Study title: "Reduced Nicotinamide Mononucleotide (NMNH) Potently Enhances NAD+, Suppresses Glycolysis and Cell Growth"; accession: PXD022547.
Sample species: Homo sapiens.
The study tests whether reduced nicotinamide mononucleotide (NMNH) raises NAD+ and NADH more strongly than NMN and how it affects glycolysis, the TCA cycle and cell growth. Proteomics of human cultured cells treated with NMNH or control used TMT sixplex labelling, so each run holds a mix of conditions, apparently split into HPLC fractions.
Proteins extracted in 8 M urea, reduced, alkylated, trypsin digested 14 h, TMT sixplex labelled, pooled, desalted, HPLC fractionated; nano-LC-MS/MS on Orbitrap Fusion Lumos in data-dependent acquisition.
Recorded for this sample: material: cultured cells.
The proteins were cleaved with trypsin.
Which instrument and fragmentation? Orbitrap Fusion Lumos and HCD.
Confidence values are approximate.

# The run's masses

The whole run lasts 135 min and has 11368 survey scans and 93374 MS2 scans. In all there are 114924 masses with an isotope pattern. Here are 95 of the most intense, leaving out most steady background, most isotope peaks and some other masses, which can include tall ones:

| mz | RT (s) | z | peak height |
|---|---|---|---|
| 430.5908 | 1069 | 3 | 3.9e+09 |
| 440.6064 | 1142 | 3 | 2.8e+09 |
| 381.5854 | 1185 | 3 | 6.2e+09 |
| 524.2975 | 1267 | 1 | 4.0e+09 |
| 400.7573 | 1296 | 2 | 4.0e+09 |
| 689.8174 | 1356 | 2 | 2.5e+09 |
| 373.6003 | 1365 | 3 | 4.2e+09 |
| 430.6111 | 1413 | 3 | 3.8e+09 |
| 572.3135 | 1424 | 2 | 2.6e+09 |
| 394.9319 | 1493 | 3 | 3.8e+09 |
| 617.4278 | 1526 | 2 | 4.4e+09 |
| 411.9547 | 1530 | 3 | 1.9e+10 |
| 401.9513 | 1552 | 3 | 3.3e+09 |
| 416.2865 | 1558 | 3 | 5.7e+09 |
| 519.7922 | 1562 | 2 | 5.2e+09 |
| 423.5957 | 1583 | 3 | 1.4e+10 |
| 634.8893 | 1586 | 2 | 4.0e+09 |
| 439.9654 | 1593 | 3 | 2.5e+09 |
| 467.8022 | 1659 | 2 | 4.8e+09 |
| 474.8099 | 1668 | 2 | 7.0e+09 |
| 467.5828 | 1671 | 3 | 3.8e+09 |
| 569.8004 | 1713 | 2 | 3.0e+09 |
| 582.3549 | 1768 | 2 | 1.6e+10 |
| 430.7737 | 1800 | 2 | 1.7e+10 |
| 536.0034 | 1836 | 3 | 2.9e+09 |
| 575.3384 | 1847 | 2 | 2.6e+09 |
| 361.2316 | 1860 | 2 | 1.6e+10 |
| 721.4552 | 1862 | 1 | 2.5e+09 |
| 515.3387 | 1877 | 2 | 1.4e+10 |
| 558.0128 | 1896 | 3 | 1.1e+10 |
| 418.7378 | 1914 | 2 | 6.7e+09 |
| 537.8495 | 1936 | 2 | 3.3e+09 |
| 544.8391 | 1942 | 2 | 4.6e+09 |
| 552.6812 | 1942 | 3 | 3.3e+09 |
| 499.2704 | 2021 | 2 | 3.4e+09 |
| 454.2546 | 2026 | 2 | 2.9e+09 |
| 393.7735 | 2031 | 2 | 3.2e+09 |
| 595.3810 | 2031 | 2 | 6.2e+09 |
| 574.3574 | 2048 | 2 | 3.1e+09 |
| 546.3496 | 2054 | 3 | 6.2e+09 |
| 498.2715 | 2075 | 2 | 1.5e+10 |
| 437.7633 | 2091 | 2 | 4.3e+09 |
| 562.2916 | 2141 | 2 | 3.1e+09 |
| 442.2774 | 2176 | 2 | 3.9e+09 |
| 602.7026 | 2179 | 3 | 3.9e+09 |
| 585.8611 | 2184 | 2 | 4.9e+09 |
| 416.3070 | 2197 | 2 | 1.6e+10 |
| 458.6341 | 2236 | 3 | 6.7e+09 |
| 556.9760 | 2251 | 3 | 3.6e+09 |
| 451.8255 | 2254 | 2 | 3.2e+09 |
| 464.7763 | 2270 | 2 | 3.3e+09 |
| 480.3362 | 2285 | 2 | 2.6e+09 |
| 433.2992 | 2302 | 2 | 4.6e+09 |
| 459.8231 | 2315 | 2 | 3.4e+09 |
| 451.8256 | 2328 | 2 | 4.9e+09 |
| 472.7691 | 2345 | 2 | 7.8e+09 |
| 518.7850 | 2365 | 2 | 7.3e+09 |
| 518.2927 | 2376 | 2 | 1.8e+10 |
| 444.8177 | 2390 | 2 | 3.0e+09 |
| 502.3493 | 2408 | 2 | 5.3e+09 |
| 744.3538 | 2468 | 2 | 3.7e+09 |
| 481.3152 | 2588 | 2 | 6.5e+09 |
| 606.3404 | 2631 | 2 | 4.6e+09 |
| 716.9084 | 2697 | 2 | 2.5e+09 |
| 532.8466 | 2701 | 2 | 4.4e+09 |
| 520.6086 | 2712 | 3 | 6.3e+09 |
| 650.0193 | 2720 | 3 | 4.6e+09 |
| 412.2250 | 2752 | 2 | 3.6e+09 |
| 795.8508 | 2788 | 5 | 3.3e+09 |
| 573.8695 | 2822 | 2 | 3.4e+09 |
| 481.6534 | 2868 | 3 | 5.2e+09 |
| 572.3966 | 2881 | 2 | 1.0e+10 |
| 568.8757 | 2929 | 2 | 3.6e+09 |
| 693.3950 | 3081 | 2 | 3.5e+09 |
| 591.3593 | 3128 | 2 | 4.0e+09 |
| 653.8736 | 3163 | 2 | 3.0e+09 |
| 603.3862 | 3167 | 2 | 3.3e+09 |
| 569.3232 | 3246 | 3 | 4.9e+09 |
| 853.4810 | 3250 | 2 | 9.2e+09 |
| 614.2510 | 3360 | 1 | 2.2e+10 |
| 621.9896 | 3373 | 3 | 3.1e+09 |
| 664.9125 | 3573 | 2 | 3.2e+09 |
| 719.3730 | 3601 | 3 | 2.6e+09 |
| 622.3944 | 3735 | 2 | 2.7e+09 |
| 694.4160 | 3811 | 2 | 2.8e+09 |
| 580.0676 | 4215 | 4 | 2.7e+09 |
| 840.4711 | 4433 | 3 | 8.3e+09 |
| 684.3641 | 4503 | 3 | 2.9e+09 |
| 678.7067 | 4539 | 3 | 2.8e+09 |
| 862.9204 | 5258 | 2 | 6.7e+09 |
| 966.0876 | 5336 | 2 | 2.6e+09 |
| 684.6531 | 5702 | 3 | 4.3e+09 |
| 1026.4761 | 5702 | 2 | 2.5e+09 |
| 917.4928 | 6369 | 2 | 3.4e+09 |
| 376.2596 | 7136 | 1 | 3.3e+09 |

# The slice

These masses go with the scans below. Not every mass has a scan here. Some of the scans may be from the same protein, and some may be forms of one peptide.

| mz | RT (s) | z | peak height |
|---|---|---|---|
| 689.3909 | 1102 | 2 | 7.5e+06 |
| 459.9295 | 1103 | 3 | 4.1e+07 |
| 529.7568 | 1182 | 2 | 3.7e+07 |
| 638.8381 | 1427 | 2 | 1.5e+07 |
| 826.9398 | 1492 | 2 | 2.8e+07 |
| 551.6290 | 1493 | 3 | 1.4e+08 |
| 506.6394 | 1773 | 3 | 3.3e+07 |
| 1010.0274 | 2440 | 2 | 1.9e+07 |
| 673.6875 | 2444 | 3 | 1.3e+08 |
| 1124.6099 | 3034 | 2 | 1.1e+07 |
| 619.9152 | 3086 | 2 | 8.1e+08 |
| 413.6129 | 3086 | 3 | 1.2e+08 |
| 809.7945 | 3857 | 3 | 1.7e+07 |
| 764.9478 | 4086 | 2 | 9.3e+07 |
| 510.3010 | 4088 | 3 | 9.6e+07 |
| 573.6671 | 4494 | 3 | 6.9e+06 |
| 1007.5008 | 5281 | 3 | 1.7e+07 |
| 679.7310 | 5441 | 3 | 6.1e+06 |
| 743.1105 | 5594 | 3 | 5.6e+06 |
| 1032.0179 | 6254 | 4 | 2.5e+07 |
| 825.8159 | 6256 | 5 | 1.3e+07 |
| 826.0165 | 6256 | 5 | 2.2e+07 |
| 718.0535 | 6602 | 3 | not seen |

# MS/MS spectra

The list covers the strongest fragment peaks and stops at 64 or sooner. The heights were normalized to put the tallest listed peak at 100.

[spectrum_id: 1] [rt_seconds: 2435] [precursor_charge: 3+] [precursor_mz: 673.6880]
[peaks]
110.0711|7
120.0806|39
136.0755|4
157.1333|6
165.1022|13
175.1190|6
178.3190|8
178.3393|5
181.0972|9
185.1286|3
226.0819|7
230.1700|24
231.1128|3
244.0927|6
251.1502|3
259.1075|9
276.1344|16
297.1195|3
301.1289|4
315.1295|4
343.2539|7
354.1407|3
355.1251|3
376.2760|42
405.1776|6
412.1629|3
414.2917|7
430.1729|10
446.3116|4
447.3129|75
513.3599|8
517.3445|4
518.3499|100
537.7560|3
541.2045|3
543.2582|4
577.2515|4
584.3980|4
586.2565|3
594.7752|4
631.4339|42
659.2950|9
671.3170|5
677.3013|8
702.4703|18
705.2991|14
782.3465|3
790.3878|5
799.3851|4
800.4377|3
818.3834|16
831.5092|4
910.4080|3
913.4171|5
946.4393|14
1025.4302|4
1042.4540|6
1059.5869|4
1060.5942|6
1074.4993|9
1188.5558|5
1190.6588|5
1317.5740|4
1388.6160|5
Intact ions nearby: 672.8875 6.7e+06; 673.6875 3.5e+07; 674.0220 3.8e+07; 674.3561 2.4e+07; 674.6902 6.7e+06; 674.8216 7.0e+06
Ions assigned: 376.2760 y1 +K[+229.1629] | 447.3129 y2 +A | 518.3499 y3 +A | 631.4339 y4 +L | 702.4703 y5 +A | 831.5092 y6 +E | 276.1344 b2 +FQ | 405.1776 b3 +E | 705.2991 b5 +YH | 818.3834 b6 +I | 946.4393 b7 +Q | 1074.4993 b8 +Q | 537.7560 b8^2 | 594.7752 b9^2 +N | 1317.5740 b10 +E | 659.2950 b10^2 | 1388.6160 b11 +A | 259.1075 b2-NH3 | 586.2565 b9-NH3^2 | 677.3013 a5 | 790.3878 a6 | 157.1333 internal AL-CO | 185.1286 internal AL | 226.0819 internal NE-H2O | 244.0927 internal NE | 251.1502 internal HI | 297.1195 internal NEA-H2O | 301.1289 internal YH | 315.1295 internal NEA | 412.1629 internal EYH-H2O | 430.1729 internal EYH | 543.2582 internal EYHI | 110.0711 immonium H | 120.0806 immonium F | 136.0755 immonium Y | 230.1700 whole tag
Peptide: FQEYHIQQNEALAAK[+229.1629]
Match confidence: 0.99
From: Mitochondrial import inner membrane translocase subunit Tim9 (TIMM9, Q9Y5J7)

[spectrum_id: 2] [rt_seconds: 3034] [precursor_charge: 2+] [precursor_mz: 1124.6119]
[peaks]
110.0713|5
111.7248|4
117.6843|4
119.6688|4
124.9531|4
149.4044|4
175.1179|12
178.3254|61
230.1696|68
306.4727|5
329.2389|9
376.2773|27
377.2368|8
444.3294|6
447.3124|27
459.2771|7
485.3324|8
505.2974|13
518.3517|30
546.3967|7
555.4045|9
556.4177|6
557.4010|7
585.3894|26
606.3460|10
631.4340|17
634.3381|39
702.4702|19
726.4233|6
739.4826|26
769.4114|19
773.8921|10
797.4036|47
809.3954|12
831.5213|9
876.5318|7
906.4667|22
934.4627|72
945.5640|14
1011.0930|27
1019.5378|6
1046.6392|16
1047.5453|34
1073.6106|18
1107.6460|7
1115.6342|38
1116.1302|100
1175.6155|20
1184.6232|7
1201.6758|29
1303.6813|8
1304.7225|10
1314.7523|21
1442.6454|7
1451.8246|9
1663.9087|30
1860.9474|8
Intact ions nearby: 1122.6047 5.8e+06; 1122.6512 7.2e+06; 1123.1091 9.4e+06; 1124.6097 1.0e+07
Relative to scan 1, this peptide measures about 229.17 Da heavier. The peaks in common include that scan's y1, y2, y3, y4, y5 and y6. Shifted by that mass: scan 1's b2 to 505.2974, b3 to 634.3381, b5 to 934.4627, b6 to 1047.5453, b7 to 1175.6155.
Ions assigned: 376.2773 y1 +K[+229.1629] | 447.3124 y2 +A | 518.3517 y3 +A | 631.4340 y4 +L | 702.4702 y5 +A | 831.5213 y6 +E | 945.5640 y7 +N | 1073.6106 y8 +Q | 1201.6758 y9 +Q | 1314.7523 y10 +I | 1451.8246 y11 +H | 726.4233 y11^2 | 377.2368 b1 +[+229.1629]-F | 505.2974 b2 +Q | 634.3381 b3 +E | 797.4036 b4 +Y | 934.4627 b5 +H | 1047.5453 b6 +I | 1175.6155 b7 +Q | 1303.6813 b8 +Q | 773.8921 b10^2 +NE | 809.3954 b11^2 +A | 606.3460 a3 | 769.4114 a4 | 906.4667 a5 | 110.0713 immonium H | 230.1696 whole tag
Peptide: [+229.1629]-FQEYHIQQNEALAAK[+229.1629]
Match confidence: 0.99
From: Mitochondrial import inner membrane translocase subunit Tim9 (TIMM9, Q9Y5J7)

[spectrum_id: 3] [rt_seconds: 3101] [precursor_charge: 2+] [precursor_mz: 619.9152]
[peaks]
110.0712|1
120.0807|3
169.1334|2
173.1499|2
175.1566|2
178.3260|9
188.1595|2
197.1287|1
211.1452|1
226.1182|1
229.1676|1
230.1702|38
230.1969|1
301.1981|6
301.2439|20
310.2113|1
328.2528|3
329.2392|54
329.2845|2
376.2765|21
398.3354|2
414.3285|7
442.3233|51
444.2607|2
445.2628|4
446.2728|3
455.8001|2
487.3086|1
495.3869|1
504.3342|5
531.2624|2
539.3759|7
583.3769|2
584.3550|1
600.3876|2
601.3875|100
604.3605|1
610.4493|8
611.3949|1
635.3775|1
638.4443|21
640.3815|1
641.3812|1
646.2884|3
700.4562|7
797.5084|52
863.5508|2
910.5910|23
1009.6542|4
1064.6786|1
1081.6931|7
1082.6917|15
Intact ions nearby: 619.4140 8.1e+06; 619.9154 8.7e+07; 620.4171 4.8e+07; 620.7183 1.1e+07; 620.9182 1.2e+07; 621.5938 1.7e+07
Ions assigned: 376.2765 y1 +K[+229.1629] | 504.3342 y2 +Q | 601.3875 y3 +P | 700.4562 y4 +V | 797.5084 y5 +P | 910.5910 y6 +L | 455.8001 y6^2 | 329.2392 b1 +[+229.1629]-V | 442.3233 b2 +L | 539.3759 b3 +P | 638.4443 b4 +V | 863.5508 b6 +PQ | 487.3086 y2-NH3 | 583.3769 y3-H2O | 584.3550 y3-NH3 | 301.2439 a1 | 414.3285 a2 | 610.4493 a4 | 169.1334 internal PV-CO | 197.1287 internal PV | 211.1452 internal LP | 226.1182 internal PQ | 310.2113 internal LPV | 230.1702 whole tag
Peptide: [+229.1629]-VLPVPQK[+229.1629]
Match confidence: 0.99
From: Beta-casein (CSN2, P02666, Bos taurus), a common contaminant

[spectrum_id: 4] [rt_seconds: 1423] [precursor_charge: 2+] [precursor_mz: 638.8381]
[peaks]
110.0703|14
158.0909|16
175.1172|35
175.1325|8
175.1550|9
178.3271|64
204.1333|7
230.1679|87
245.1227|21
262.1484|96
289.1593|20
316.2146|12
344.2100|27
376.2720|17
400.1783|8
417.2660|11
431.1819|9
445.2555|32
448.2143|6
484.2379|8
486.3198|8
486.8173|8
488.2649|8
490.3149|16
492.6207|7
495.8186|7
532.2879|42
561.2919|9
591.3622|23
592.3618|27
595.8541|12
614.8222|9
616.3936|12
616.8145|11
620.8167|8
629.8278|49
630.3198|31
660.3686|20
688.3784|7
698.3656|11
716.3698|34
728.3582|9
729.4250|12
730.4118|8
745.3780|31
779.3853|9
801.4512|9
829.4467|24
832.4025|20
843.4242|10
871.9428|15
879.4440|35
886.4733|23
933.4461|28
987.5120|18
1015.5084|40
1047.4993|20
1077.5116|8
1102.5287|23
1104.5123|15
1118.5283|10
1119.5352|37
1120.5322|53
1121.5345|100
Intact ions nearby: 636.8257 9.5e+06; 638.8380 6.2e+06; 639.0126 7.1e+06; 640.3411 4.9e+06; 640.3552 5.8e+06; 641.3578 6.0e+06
Ions assigned: 175.1172 y1 +R | 262.1484 y2 +S | 448.2143 y4 +GE | 561.2919 y5 +L | 745.3780 y7 +PS | 832.4025 y8 +S | 933.4461 y9 +T | 344.2100 b1 +[+229.1629]-N | 445.2555 b2 +T | 532.2879 b3 +S | 716.3698 b5 +PS | 829.4467 b6 +L | 886.4733 b7 +G | 1015.5084 b8 +E | 158.0909 y1-NH3 | 245.1227 y2-NH3 | 431.1819 y4-NH3 | 728.3582 y7-NH3 | 698.3656 b5-H2O | 316.2146 a1 | 417.2660 a2 | 688.3784 a5 | 629.8278 p-H2O^2 | 630.3198 p-NH3^2 | 484.2379 internal PSLGE | 230.1679 whole tag
Peptide: [+229.1629]-NTSPSLGESR
Match confidence: 0.99
From: Three-prime repair exonuclease 1 (TREX1, Q9NSU2)

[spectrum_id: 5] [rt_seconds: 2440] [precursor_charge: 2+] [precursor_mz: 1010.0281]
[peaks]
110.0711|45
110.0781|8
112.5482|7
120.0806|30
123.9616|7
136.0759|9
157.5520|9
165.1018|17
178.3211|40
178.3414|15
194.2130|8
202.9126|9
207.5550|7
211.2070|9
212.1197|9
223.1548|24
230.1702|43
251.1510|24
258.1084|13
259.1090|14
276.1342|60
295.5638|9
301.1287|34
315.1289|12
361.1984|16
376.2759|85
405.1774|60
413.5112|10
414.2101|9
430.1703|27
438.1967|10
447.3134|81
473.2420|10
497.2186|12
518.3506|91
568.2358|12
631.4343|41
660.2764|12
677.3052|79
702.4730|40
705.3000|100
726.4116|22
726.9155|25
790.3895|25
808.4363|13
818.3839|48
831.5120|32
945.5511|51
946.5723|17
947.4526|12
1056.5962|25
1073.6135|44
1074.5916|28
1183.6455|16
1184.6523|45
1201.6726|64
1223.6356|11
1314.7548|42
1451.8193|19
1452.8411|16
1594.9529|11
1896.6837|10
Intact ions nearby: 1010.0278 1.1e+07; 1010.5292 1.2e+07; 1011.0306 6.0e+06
The same neutral mass as scan 1, in a different charge state and at about the same time. The peaks in common include scan 1's b5, b6, y1, y2, y3, y4, y5 and y6.
Ions assigned: 376.2759 y1 +K[+229.1629] | 447.3134 y2 +A | 518.3506 y3 +A | 631.4343 y4 +L | 702.4730 y5 +A | 831.5120 y6 +E | 945.5511 y7 +N | 1073.6135 y8 +Q | 1201.6726 y9 +Q | 1314.7548 y10 +I | 1451.8193 y11 +H | 726.4116 y11^2 | 276.1342 b2 +FQ | 405.1774 b3 +E | 568.2358 b4 +Y | 705.3000 b5 +H | 818.3839 b6 +I | 1056.5962 y8-NH3 | 1184.6523 y9-NH3 | 259.1090 b2-NH3 | 677.3052 a5 | 790.3895 a6 | 223.1548 internal HI-CO | 251.1510 internal HI | 258.1084 internal QE | 301.1287 internal YH | 315.1289 internal NEA | 430.1703 internal EYH | 110.0711 immonium H | 120.0806 immonium F | 136.0759 immonium Y | 230.1702 whole tag | 726.9155 y11^2+i
Peptide: FQEYHIQQNEALAAK[+229.1629]
Match confidence: 0.99
From: Mitochondrial import inner membrane translocase subunit Tim9 (TIMM9, Q9Y5J7)

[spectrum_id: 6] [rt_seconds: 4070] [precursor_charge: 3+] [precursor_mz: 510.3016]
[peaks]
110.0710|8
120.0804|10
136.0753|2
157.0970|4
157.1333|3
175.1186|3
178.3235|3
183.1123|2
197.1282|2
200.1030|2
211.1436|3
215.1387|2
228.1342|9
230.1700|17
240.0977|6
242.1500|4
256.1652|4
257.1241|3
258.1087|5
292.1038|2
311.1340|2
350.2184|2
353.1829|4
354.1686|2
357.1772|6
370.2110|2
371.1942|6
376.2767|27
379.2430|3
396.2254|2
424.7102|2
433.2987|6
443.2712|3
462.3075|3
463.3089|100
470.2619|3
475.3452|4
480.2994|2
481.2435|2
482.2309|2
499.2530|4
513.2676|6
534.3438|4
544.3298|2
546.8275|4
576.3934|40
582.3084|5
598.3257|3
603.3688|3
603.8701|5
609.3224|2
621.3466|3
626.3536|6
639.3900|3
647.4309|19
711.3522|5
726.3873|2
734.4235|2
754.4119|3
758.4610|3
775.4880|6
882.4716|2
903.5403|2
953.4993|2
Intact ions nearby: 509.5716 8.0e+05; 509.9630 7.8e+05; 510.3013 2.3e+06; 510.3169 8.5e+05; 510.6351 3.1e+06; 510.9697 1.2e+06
Ions assigned: 376.2767 y1 +K[+229.1629] | 463.3089 y2 +S | 576.3934 y3 +I | 647.4309 y4 +A | 775.4880 y5 +Q | 903.5403 y6 +Q | 157.0970 b2 +GV | 256.1652 b3 +V | 513.2676 b5 +QE | 626.3536 b6 +L | 754.4119 b7 +Q | 882.4716 b8 +Q | 953.4993 b9 +A | 758.4610 y5-NH3 | 379.2430 y5-H2O^2 | 443.2712 y6-H2O^2 | 609.3224 b6-NH3 | 200.1030 internal QA | 228.1342 internal VQ | 240.0977 internal QE-H2O | 242.1500 internal LQ | 257.1241 internal QQ | 258.1087 internal QE | 353.1829 internal QEL-H2O | 357.1772 internal VQE | 370.2110 internal LQQ | 371.1942 internal QEL | 470.2619 internal VQEL | 499.2530 internal QELQ | 230.1700 whole tag
Peptide: GVVQELQQAISK[+229.1629]
Match confidence: 0.99
From: Elongation factor 1-delta (EEF1D, P29692)

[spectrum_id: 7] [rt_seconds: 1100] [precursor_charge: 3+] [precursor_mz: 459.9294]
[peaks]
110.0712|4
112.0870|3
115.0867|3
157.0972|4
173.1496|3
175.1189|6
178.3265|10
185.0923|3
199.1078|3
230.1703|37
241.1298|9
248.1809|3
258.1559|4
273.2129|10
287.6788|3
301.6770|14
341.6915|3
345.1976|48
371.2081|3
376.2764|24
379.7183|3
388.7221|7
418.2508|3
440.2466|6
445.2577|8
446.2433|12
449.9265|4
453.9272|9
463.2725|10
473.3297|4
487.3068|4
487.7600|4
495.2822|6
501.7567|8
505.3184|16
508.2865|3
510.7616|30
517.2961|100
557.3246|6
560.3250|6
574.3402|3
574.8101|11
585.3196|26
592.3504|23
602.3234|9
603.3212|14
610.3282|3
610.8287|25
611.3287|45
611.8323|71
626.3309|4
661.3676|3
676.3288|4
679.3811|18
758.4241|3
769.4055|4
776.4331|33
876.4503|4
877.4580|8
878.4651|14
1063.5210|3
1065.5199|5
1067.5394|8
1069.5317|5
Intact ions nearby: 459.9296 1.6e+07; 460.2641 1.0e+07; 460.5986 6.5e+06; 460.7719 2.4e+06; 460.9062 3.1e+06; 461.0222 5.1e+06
Ions assigned: 376.2764 y1 +K[+229.1629] | 505.3184 y2 +E | 592.3504 y3 +S | 679.3811 y4 +S | 776.4331 y5 +P | 388.7221 y5^2 | 517.2961 y7^2 +TR | 345.1976 b1 +[+229.1629]-D | 446.2433 b2 +T | 301.6770 b3^2 +R | 501.7567 b7^2 | 487.3068 y2-H2O | 574.3402 y3-H2O | 661.3676 y4-H2O | 758.4241 y5-H2O | 379.7183 y5-H2O^2 | 508.2865 y7-H2O^2 | 585.3196 b3-NH3 | 341.6915 b4-NH3^2 | 769.4055 b5-NH3 | 418.2508 a2 | 453.9272 p-H2O^3 | 157.0972 internal PS-CO | 185.0923 internal PS | 258.1559 internal TR | 112.0870 immonium R-NH3 | 230.1703 whole tag
Peptide: [+229.1629]-DTRPSSEK[+229.1629]
Match confidence: 0.99
From: Phosphoacetylglucosamine mutase (PGM3, O95394)

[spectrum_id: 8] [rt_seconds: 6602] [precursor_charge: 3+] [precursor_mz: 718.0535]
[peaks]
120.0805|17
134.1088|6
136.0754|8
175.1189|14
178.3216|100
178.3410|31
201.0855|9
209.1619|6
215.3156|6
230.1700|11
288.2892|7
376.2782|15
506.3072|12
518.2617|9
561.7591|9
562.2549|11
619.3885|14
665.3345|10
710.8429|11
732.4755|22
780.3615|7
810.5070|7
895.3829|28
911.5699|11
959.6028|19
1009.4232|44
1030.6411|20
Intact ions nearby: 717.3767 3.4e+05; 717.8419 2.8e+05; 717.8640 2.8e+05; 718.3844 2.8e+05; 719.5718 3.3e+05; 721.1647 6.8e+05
Ions assigned: 175.1189 y1 +R | 506.3072 y4 +AFL | 619.3885 y5 +L | 732.4755 y6 +L | 959.6028 y8 +NL | 1030.6411 y9 +A | 518.2617 b2 +[+229.1629]-QC[+57.0215] | 665.3345 b3 +F | 780.3615 b4 +D | 895.3829 b5 +D | 1009.4232 b6 +N | 120.0805 immonium F | 230.1700 whole tag
Peptide: [+229.1629]-QC[+57.0215]FDDNLANLLLAFLR
Match confidence: 0.99
From: Three-prime repair exonuclease 1 (TREX1, Q9NSU2)

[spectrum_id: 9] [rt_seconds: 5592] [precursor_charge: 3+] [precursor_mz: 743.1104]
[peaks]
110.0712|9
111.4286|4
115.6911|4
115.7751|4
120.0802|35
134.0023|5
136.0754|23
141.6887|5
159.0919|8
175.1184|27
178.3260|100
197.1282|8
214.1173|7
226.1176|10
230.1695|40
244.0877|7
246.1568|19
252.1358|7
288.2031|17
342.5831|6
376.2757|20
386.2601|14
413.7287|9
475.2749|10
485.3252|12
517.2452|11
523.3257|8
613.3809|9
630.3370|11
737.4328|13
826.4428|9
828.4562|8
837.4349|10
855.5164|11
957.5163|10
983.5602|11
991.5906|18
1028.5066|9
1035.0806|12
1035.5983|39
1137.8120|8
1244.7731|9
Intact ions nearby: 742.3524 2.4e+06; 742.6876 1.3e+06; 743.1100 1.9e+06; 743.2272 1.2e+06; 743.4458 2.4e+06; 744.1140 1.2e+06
Ions assigned: 175.1184 y1 +R | 246.1568 y2 +A | 523.3257 y7^2 | 1244.7731 y9 +QA | 386.2601 b2 +[+229.1629]-GV | 485.3252 b3 +V | 613.3809 b4 +Q | 855.5164 b6 +EL | 983.5602 b7 +Q | 991.5906 b14^2 | 737.4328 p-NH3^3 | 230.1695 whole tag
Peptide: [+229.1629]-GVVQELQQAISK[+229.1629]LEAR
Match confidence: 0.99
From: Elongation factor 1-delta (EEF1D, P29692)

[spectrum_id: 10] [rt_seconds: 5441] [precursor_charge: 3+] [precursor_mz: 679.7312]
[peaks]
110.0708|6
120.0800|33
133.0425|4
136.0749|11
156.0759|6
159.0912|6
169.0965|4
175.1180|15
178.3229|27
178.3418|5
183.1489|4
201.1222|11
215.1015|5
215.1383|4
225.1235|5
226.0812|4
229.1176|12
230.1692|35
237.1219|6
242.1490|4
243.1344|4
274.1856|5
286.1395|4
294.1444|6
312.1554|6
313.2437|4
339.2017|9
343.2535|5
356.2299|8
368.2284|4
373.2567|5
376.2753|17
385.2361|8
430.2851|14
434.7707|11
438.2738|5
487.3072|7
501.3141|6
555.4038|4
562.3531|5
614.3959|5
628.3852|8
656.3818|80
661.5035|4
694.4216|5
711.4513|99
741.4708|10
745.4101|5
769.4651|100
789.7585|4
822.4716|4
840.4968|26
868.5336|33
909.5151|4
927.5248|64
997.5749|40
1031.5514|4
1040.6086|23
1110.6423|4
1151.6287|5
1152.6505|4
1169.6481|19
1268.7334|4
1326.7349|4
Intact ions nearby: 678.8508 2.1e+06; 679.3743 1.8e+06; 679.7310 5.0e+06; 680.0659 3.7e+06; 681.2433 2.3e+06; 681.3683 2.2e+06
Ions assigned: 175.1180 y1 +R | 274.1856 y2 +V | 373.2567 y3 +V | 501.3141 y4 +Q | 614.3959 y5 +L | 711.4513 y6 +P | 356.2299 y6^2 | 840.4968 y7 +E | 927.5248 y8 +S | 1040.6086 y9 +L | 1169.6481 y10 +E | 343.2535 b1 +[+229.1629]-L | 430.2851 b2 +S | 656.3818 b4 +PE | 769.4651 b5 +I | 868.5336 b6 +V | 997.5749 b7 +E | 1326.7349 b10 +LSE | 694.4216 y6-NH3 | 909.5151 y8-H2O | 628.3852 a4 | 741.4708 a5 | 201.1222 internal LS | 215.1383 internal EI-CO | 225.1235 internal EI-H2O | 229.1176 internal VE | 242.1490 internal LQ | 243.1344 internal EI | 339.2017 internal PLQ | 438.2738 internal PLQV | 230.1692 whole tag
Peptide: [+229.1629]-LSPEIVELSEPLQVVR
Match confidence: 0.99
From: Transmembrane prolyl 4-hydroxylase (P4HTM, Q9NXG6)

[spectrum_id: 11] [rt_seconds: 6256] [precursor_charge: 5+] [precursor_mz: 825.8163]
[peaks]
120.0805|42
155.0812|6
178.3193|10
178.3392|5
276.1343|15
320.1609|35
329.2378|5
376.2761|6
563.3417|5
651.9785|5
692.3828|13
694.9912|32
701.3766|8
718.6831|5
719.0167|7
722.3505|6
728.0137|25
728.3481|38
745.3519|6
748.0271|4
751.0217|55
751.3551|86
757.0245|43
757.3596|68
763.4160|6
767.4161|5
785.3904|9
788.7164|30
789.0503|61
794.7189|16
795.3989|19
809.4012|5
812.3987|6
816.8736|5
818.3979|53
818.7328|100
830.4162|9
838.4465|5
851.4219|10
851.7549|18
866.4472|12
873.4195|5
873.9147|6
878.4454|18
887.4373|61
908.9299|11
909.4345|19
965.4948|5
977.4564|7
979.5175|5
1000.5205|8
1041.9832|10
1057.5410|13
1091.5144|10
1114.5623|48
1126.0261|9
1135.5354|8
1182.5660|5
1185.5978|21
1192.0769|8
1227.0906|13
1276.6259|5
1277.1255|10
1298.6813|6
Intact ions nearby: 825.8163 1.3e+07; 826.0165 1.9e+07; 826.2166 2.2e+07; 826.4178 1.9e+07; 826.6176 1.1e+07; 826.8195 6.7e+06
Ions assigned: 320.1609 y3 +PGF | 701.3766 y6 +RPQ | 830.4162 y7 +E | 887.4373 y8 +G | 1000.5205 y9 +I | 1057.5410 y10 +G | 1114.5623 y11 +G | 1185.5978 y12 +A | 1298.6813 y13 +L | 329.2378 b1 +[+229.1629]-V | 563.3417 b3 +YA | 692.3828 b4 +E | 763.4160 b5 +A | 878.4454 b6 +D | 816.8736 b13^2 | 873.4195 b14^2 +L | 908.9299 b15^2 +A | 977.4564 b16^2 +H | 651.9785 b16^3 | 1041.9832 b17^2 +E | 694.9912 b17^3 | 1091.5144 b18^2 +V | 728.0137 b18^3 | 757.0245 b19^3 +S | 794.7189 b20^3 +L | 1227.0906 b21^2 +A | 818.3979 b21^3 | 1276.6259 b22^2 +V | 851.4219 b22^3 | 812.3987 y7-H2O | 1126.0261 b19-H2O^2 | 1182.5660 b20-H2O^2 | 155.0812 internal PG | 276.1343 internal FQ | 120.0805 immonium F | 728.3481 b18^3+i | 757.3596 b19^3+i | 818.7328 b21^3+i | 851.7549 b22^3+i | 873.9147 b14^2+i | 909.4345 b15^2+i | 1277.1255 b22^2+i
Peptide: [+229.1629]-VYAEADSQESADHLAHEVSLAVFQLAGGIGERPQPGF
Match confidence: 0.99
From: Phosphoacetylglucosamine mutase (PGM3, O95394)

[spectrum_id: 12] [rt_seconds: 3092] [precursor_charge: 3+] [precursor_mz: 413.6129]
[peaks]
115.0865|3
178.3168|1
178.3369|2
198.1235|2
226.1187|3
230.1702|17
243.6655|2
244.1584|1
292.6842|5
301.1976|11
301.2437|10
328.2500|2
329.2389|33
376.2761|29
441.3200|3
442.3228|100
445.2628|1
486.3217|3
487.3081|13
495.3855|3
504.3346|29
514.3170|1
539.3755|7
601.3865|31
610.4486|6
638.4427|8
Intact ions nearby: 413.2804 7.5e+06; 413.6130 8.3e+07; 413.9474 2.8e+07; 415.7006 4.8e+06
Same neutral mass as scan 3, at another charge and at about the same time. Shared peaks include scan 3's b1, b2, b3, b4, y1, y2 and y3.
Ions assigned: 376.2761 y1 +K[+229.1629] | 504.3346 y2 +Q | 601.3865 y3 +P | 301.1976 y3^2 | 329.2389 b1 +[+229.1629]-V | 442.3228 b2 +L | 539.3755 b3 +P | 638.4427 b4 +V | 486.3217 y2-H2O | 487.3081 y2-NH3 | 244.1584 y2-NH3^2 | 292.6842 y3-NH3^2 | 301.2437 a1 | 610.4486 a4 | 198.1235 internal PQ-CO | 226.1187 internal PQ | 230.1702 whole tag
Peptide: [+229.1629]-VLPVPQK[+229.1629]
Match confidence: 0.99
From: Beta-casein (CSN2, P02666, Bos taurus), a common contaminant

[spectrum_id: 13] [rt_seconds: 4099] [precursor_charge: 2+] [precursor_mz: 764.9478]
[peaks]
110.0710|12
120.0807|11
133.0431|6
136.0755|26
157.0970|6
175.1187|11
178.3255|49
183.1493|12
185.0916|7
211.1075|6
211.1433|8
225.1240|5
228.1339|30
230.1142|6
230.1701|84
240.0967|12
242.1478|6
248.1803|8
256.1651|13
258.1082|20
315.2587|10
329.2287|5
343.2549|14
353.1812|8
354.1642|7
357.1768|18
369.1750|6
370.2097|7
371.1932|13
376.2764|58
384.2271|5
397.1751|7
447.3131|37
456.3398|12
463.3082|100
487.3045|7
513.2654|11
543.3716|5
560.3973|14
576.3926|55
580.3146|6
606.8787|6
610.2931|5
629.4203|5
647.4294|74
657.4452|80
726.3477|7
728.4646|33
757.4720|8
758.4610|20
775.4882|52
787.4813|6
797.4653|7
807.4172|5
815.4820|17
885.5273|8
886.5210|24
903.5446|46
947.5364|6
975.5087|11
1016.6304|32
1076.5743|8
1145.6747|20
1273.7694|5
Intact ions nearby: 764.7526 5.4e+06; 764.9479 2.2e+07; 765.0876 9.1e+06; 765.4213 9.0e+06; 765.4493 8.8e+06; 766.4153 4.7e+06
The same neutral mass as scan 6, at another charge and at about the same time. The peaks in common include scan 6's b3, b5, y1, y2, y3, y4, y5 and y6.
Ions assigned: 376.2764 y1 +K[+229.1629] | 463.3082 y2 +S | 576.3926 y3 +I | 647.4294 y4 +A | 775.4882 y5 +Q | 903.5446 y6 +Q | 1016.6304 y7 +L | 1145.6747 y8 +E | 157.0970 b2 +GV | 256.1651 b3 +V | 384.2271 b4 +Q | 513.2654 b5 +E | 629.4203 y4-H2O | 757.4720 y5-H2O | 758.4610 y5-NH3 | 886.5210 y6-NH3 | 228.1339 internal VQ | 230.1142 internal QE-CO | 240.0967 internal QE-H2O | 242.1478 internal LQ | 258.1082 internal QE | 353.1812 internal QEL-H2O | 357.1768 internal VQE | 370.2097 internal LQQ | 371.1932 internal QEL | 230.1701 whole tag
Peptide: GVVQELQQAISK[+229.1629]
Match confidence: 0.99
From: Elongation factor 1-delta (EEF1D, P29692)

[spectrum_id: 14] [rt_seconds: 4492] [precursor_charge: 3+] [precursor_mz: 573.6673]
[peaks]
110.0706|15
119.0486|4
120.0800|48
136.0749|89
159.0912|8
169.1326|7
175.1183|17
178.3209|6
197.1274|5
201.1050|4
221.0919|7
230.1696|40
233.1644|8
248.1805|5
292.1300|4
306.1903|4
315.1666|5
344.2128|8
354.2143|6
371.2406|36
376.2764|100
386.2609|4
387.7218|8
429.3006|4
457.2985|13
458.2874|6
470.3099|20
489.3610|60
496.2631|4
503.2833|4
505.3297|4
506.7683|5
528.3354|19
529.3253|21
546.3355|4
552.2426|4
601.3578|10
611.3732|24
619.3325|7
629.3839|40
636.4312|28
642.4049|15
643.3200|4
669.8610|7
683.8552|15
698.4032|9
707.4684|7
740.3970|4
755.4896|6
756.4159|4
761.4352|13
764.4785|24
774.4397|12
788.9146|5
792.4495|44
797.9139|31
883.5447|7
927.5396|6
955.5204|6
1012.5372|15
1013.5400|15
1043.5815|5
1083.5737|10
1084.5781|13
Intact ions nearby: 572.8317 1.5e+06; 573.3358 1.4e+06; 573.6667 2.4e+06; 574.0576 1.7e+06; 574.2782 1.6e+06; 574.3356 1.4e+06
Ions assigned: 376.2764 y1 +K[+229.1629] | 489.3610 y2 +I | 636.4312 y3 +F | 707.4684 y4 +A | 764.4785 y5 +G | 344.2128 b1 +[+229.1629]-N | 457.2985 b2 +I | 528.3354 b3 +A | 629.3839 b4 +T | 792.4495 b5 +Y | 955.5204 b6 +Y | 1012.5372 b7 +G | 1083.5737 b8 +A | 611.3732 b4-H2O | 774.4397 b5-H2O | 429.3006 a2 | 221.0919 internal YG | 292.1300 internal YGA | 120.0800 immonium F | 136.0749 immonium Y | 230.1696 whole tag | 1013.5400 b7+i | 1084.5781 b8+i
Peptide: [+229.1629]-NIATYYGAFIK[+229.1629]
Match confidence: 0.99
From: Misshapen-like kinase 1 (MINK1, Q8N4C8) (or a close relative)

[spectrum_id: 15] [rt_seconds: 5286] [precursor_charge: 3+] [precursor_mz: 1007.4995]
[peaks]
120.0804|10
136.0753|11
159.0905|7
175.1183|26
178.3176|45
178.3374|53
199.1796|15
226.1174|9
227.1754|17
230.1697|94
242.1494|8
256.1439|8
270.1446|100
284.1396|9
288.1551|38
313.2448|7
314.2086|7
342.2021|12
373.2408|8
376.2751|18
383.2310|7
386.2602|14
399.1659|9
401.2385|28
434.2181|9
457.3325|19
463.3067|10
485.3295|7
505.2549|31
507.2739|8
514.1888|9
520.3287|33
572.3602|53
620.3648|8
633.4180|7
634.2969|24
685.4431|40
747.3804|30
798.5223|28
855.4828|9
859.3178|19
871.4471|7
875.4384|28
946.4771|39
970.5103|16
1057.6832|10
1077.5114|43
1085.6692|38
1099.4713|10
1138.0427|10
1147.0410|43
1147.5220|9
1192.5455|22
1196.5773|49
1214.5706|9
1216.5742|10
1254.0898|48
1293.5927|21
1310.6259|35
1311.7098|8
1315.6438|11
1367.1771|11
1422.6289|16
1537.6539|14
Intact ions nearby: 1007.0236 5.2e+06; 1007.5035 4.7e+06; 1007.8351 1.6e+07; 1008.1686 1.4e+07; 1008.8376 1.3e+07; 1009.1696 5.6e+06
Ions assigned: 175.1183 y1 +R | 434.2181 y3 +C[+57.0215]V | 505.2549 y4 +A | 634.2969 y5 +E | 747.3804 y6 +L | 875.4384 y7 +Q | 946.4771 y8 +A | 1077.5114 y9 +M | 1192.5455 y10 +D | 1293.5927 y11 +T | 1422.6289 y12 +E | 1537.6539 y13 +D | 1147.0410 y17^2 | 1196.5773 y18^2 +V | 1254.0898 y19^2 +D | 1310.6259 y20^2 +L | 1367.1771 y21^2 +L | 288.1551 b3 +SSI | 401.2385 b4 +L | 1085.6692 b8 | 1138.0427 y17-H2O^2 | 270.1446 b3-H2O | 383.2310 b4-H2O | 373.2408 a4 | 1057.6832 a8 | 199.1796 internal IL-CO | 227.1754 internal IL | 242.1494 internal QL | 256.1439 internal PW-CO | 284.1396 internal PW | 314.2086 internal SIL | 342.2021 internal LLD | 399.1659 internal PWD | 457.3325 internal VK[+229.1629] | 514.1888 internal PWDD | 572.3602 internal DVK[+229.1629] | 685.4431 internal LDVK[+229.1629] | 159.0905 immonium W | 230.1697 whole tag
Peptide: SSILLDVK[+229.1629]PWDDETDMAQLEAC[+57.0215]VR
Match confidence: 0.99
From: Elongation factor 1-delta (EEF1D, P29692)

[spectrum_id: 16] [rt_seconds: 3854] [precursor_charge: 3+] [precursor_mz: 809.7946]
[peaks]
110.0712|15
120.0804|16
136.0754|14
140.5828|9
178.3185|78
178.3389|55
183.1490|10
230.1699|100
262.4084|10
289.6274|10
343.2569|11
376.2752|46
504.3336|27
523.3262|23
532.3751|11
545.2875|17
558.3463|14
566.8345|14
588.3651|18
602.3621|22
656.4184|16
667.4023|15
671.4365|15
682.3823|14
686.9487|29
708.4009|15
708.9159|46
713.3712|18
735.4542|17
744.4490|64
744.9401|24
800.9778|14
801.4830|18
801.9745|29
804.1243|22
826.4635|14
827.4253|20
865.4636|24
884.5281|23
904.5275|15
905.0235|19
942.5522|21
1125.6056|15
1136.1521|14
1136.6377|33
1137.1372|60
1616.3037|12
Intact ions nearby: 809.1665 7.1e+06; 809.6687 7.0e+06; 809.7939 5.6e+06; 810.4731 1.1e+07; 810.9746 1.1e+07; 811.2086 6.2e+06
Ions assigned: 376.2752 y1 +K[+229.1629] | 504.3336 y3 +GA | 667.4023 y4 +Y | 827.4253 y5 +C[+57.0215] | 1125.6056 y8 +NAI | 343.2569 b1 +[+229.1629]-L | 523.3262 b5^2 | 566.8345 b6^2 +S | 602.3621 b7^2 +A | 708.9159 b9^2 +VN | 800.9778 b11^2 +AI | 804.1243 p-NH3^3 | 136.0754 immonium Y | 230.1699 whole tag | 801.4830 b11^2+i
Peptide: [+229.1629]-LVMK[+229.1629]DSAVNAIC[+57.0215]YGAK[+229.1629]
Match confidence: 0.99
From: H/ACA ribonucleoprotein complex subunit DKC1 (DKC1, O60832)

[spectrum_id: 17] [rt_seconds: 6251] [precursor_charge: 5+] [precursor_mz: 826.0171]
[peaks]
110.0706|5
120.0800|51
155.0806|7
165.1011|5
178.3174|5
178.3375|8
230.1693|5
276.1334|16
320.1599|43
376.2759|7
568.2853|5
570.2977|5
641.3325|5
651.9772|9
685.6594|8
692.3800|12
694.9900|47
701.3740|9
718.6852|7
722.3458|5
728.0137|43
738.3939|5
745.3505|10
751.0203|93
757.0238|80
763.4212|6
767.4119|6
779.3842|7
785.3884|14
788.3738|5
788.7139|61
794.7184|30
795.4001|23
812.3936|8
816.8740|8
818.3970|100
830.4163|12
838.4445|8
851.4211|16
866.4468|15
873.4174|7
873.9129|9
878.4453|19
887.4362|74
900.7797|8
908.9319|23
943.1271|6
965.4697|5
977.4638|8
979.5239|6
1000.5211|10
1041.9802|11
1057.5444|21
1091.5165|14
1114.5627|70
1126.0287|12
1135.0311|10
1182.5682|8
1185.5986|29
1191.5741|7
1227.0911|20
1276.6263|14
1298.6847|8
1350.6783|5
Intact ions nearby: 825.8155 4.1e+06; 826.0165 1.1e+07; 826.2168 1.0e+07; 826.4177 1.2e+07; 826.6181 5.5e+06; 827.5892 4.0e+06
Ions assigned: 320.1599 y3 +PGF | 701.3740 y6 +RPQ | 830.4163 y7 +E | 887.4362 y8 +G | 1000.5211 y9 +I | 1057.5444 y10 +G | 1114.5627 y11 +G | 1185.5986 y12 +A | 1298.6847 y13 +L | 692.3800 b4 | 763.4212 b5 +A | 878.4453 b6 +D | 965.4697 b7 +S | 816.8740 b13^2 | 873.4174 b14^2 +L | 908.9319 b15^2 +A | 977.4638 b16^2 +H | 651.9772 b16^3 | 1041.9802 b17^2 +E | 694.9900 b17^3 | 1091.5165 b18^2 +V | 728.0137 b18^3 | 1135.0311 b19^2 +S | 757.0238 b19^3 | 1191.5741 b20^2 +L | 794.7184 b20^3 | 1227.0911 b21^2 +A | 818.3970 b21^3 | 1276.6263 b22^2 +V | 851.4211 b22^3 | 943.1271 b24^3 +FQ | 641.3325 y13-NH3^2 | 1126.0287 b19-H2O^2 | 1182.5682 b20-H2O^2 | 155.0806 internal PG | 276.1334 internal FQ | 110.0706 immonium H | 120.0800 immonium F | 230.1693 whole tag | 873.9129 b14^2+i
Peptide: [+229.1629]-VYAEADSQESADHLAHEVSLAVFQLAGGIGERPQPGF as its M+1 isotope
Match confidence: 0.99
From: Phosphoacetylglucosamine mutase (PGM3, O95394)

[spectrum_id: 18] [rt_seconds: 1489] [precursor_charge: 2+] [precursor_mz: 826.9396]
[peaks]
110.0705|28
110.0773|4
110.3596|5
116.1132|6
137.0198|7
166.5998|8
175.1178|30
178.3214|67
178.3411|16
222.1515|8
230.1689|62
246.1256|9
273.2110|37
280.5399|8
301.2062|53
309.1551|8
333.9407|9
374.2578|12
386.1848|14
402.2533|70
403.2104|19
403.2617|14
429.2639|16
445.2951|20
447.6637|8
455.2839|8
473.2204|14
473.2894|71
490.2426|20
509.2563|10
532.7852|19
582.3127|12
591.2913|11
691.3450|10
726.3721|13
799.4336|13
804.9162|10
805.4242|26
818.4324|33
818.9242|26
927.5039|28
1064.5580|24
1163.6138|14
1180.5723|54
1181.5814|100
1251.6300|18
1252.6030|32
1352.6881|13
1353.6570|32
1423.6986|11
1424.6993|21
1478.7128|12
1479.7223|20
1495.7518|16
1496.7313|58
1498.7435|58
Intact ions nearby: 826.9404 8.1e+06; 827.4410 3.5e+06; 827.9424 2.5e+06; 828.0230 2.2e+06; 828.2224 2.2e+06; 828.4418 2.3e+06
Ions assigned: 175.1178 y1 +R | 403.2104 y3 +PM | 490.2426 y4 +S | 726.3721 y6 +HV | 1180.5723 y10 | 1251.6300 y11 +A | 301.2062 b1 +[+229.1629]-A | 402.2533 b2 +T | 473.2894 b3 +A | 927.5039 b7 | 1064.5580 b8 +H | 532.7852 b8^2 | 582.3127 b9^2 +V | 386.1848 y3-NH3 | 473.2204 y4-NH3 | 455.2839 b3-H2O | 273.2110 a1 | 374.2578 a2 | 445.2951 a3 | 818.4324 p-NH3^2 | 691.3450 internal PQTQHV | 110.0705 immonium H | 230.1689 whole tag
Peptide: [+229.1629]-ATAPQTQHVSPMR
Match confidence: 0.99
From: Elongation factor 1-delta (EEF1D, P29692)

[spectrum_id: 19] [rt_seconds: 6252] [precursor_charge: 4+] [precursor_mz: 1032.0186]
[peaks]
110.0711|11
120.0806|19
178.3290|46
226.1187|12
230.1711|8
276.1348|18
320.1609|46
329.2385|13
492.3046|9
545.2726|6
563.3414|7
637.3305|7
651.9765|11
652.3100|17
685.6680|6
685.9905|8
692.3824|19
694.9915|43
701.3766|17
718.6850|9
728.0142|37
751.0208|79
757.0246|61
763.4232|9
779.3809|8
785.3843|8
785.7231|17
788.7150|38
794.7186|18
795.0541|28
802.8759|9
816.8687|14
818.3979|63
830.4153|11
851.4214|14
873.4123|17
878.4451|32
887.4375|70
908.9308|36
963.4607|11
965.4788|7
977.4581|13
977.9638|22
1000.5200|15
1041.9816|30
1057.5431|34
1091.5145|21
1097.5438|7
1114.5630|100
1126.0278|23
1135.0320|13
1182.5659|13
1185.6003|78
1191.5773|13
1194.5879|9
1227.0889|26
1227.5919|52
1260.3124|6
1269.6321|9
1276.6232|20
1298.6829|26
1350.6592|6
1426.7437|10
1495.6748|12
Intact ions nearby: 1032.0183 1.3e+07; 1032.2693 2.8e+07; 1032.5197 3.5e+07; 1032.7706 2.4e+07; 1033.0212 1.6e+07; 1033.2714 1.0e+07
Same neutral mass as scan 11, at another charge and at about the same time. The peaks in common include scan 11's y6, y7, y8, y9, y10, y11, y12 and y13.
Ions assigned: 320.1609 y3 +PGF | 545.2726 y5 +PQ | 701.3766 y6 +R | 830.4153 y7 +E | 887.4375 y8 +G | 1000.5200 y9 +I | 1057.5431 y10 +G | 1114.5630 y11 +G | 1185.6003 y12 +A | 1298.6829 y13 +L | 1426.7437 y14 +Q | 329.2385 b1 +[+229.1629]-V | 492.3046 b2 +Y | 563.3414 b3 +A | 692.3824 b4 +E | 763.4232 b5 +A | 878.4451 b6 +D | 965.4788 b7 +S | 1495.6748 b12 | 816.8687 b13^2 +H | 873.4123 b14^2 +L | 908.9308 b15^2 +A | 977.4581 b16^2 +H | 651.9765 b16^3 | 1041.9816 b17^2 +E | 694.9915 b17^3 | 1091.5145 b18^2 +V | 728.0142 b18^3 | 1135.0320 b19^2 +S | 757.0246 b19^3 | 1191.5773 b20^2 +L | 794.7186 b20^3 | 1227.0889 b21^2 +A | 818.3979 b21^3 | 1276.6232 b22^2 +V | 851.4214 b22^3 | 1097.5438 y11-NH3 | 1126.0278 b19-H2O^2 | 1182.5659 b20-H2O^2 | 226.1187 internal PQ | 276.1348 internal FQ | 110.0711 immonium H | 120.0806 immonium F | 230.1711 whole tag | 652.3100 b16^3+i | 795.0541 b20^3+i | 977.9638 b16^2+i | 1227.5919 b21^2+i
Peptide: [+229.1629]-VYAEADSQESADHLAHEVSLAVFQLAGGIGERPQPGF
Match confidence: 0.99
From: Phosphoacetylglucosamine mutase (PGM3, O95394)

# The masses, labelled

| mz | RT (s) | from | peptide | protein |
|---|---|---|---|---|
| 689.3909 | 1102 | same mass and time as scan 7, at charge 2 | [+229.1629]-DTRPSSEK[+229.1629] | PGM3 |
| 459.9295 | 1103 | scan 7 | [+229.1629]-DTRPSSEK[+229.1629] | PGM3 |
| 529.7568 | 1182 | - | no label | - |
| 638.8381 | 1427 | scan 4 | [+229.1629]-NTSPSLGESR | TREX1 |
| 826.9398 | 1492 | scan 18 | [+229.1629]-ATAPQTQHVSPMR | EEF1D |
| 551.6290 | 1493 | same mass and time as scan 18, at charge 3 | [+229.1629]-ATAPQTQHVSPMR | EEF1D |
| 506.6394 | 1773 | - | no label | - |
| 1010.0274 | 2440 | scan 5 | FQEYHIQQNEALAAK[+229.1629] | TIMM9 |
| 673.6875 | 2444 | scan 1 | FQEYHIQQNEALAAK[+229.1629] | TIMM9 |
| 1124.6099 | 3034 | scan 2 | [+229.1629]-FQEYHIQQNEALAAK[+229.1629] | TIMM9 |
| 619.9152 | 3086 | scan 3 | [+229.1629]-VLPVPQK[+229.1629] | CSN2 of Bos taurus, a contaminant |
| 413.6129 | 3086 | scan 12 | [+229.1629]-VLPVPQK[+229.1629] | CSN2 of Bos taurus, a contaminant |
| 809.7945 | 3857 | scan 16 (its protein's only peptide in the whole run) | [+229.1629]-LVMK[+229.1629]DSAVNAIC[+57.0215]YGAK[+229.1629] | DKC1 (rests on one peptide) |
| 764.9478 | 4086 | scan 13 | GVVQELQQAISK[+229.1629] | EEF1D |
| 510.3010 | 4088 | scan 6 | GVVQELQQAISK[+229.1629] | EEF1D |
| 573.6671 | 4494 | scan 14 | [+229.1629]-NIATYYGAFIK[+229.1629] | MINK1 (or a close relative) |
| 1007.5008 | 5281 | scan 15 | SSILLDVK[+229.1629]PWDDETDMAQLEAC[+57.0215]VR | EEF1D |
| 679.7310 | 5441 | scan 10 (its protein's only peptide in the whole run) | [+229.1629]-LSPEIVELSEPLQVVR | P4HTM (rests on one peptide) |
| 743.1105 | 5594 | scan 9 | [+229.1629]-GVVQELQQAISK[+229.1629]LEAR | EEF1D |
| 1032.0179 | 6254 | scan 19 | [+229.1629]-VYAEADSQESADHLAHEVSLAVFQLAGGIGERPQPGF | PGM3 |
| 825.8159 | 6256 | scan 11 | [+229.1629]-VYAEADSQESADHLAHEVSLAVFQLAGGIGERPQPGF | PGM3 |
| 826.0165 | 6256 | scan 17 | [+229.1629]-VYAEADSQESADHLAHEVSLAVFQLAGGIGERPQPGF as its M+1 isotope | PGM3 |
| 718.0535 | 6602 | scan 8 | [+229.1629]-QC[+57.0215]FDDNLANLLLAFLR | TREX1 |

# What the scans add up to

- Scans 4 and 8: 2 peptides of Three-prime repair exonuclease 1 (TREX1, Q9NSU2). These scans cover residues 98-113 and 259-268 of its 314 residues.
- Scans 6, 9, 13, 15 and 18: 4 peptides of Elongation factor 1-delta (EEF1D, P29692). These scans cover residues 96-111, 124-136 and 196-219 of its 281 residues.
- Scans 7, 11, 17 and 19: 2 peptides of Phosphoacetylglucosamine mutase (PGM3, O95394). These scans cover residues 128-135 and 506-542 of its 542 residues.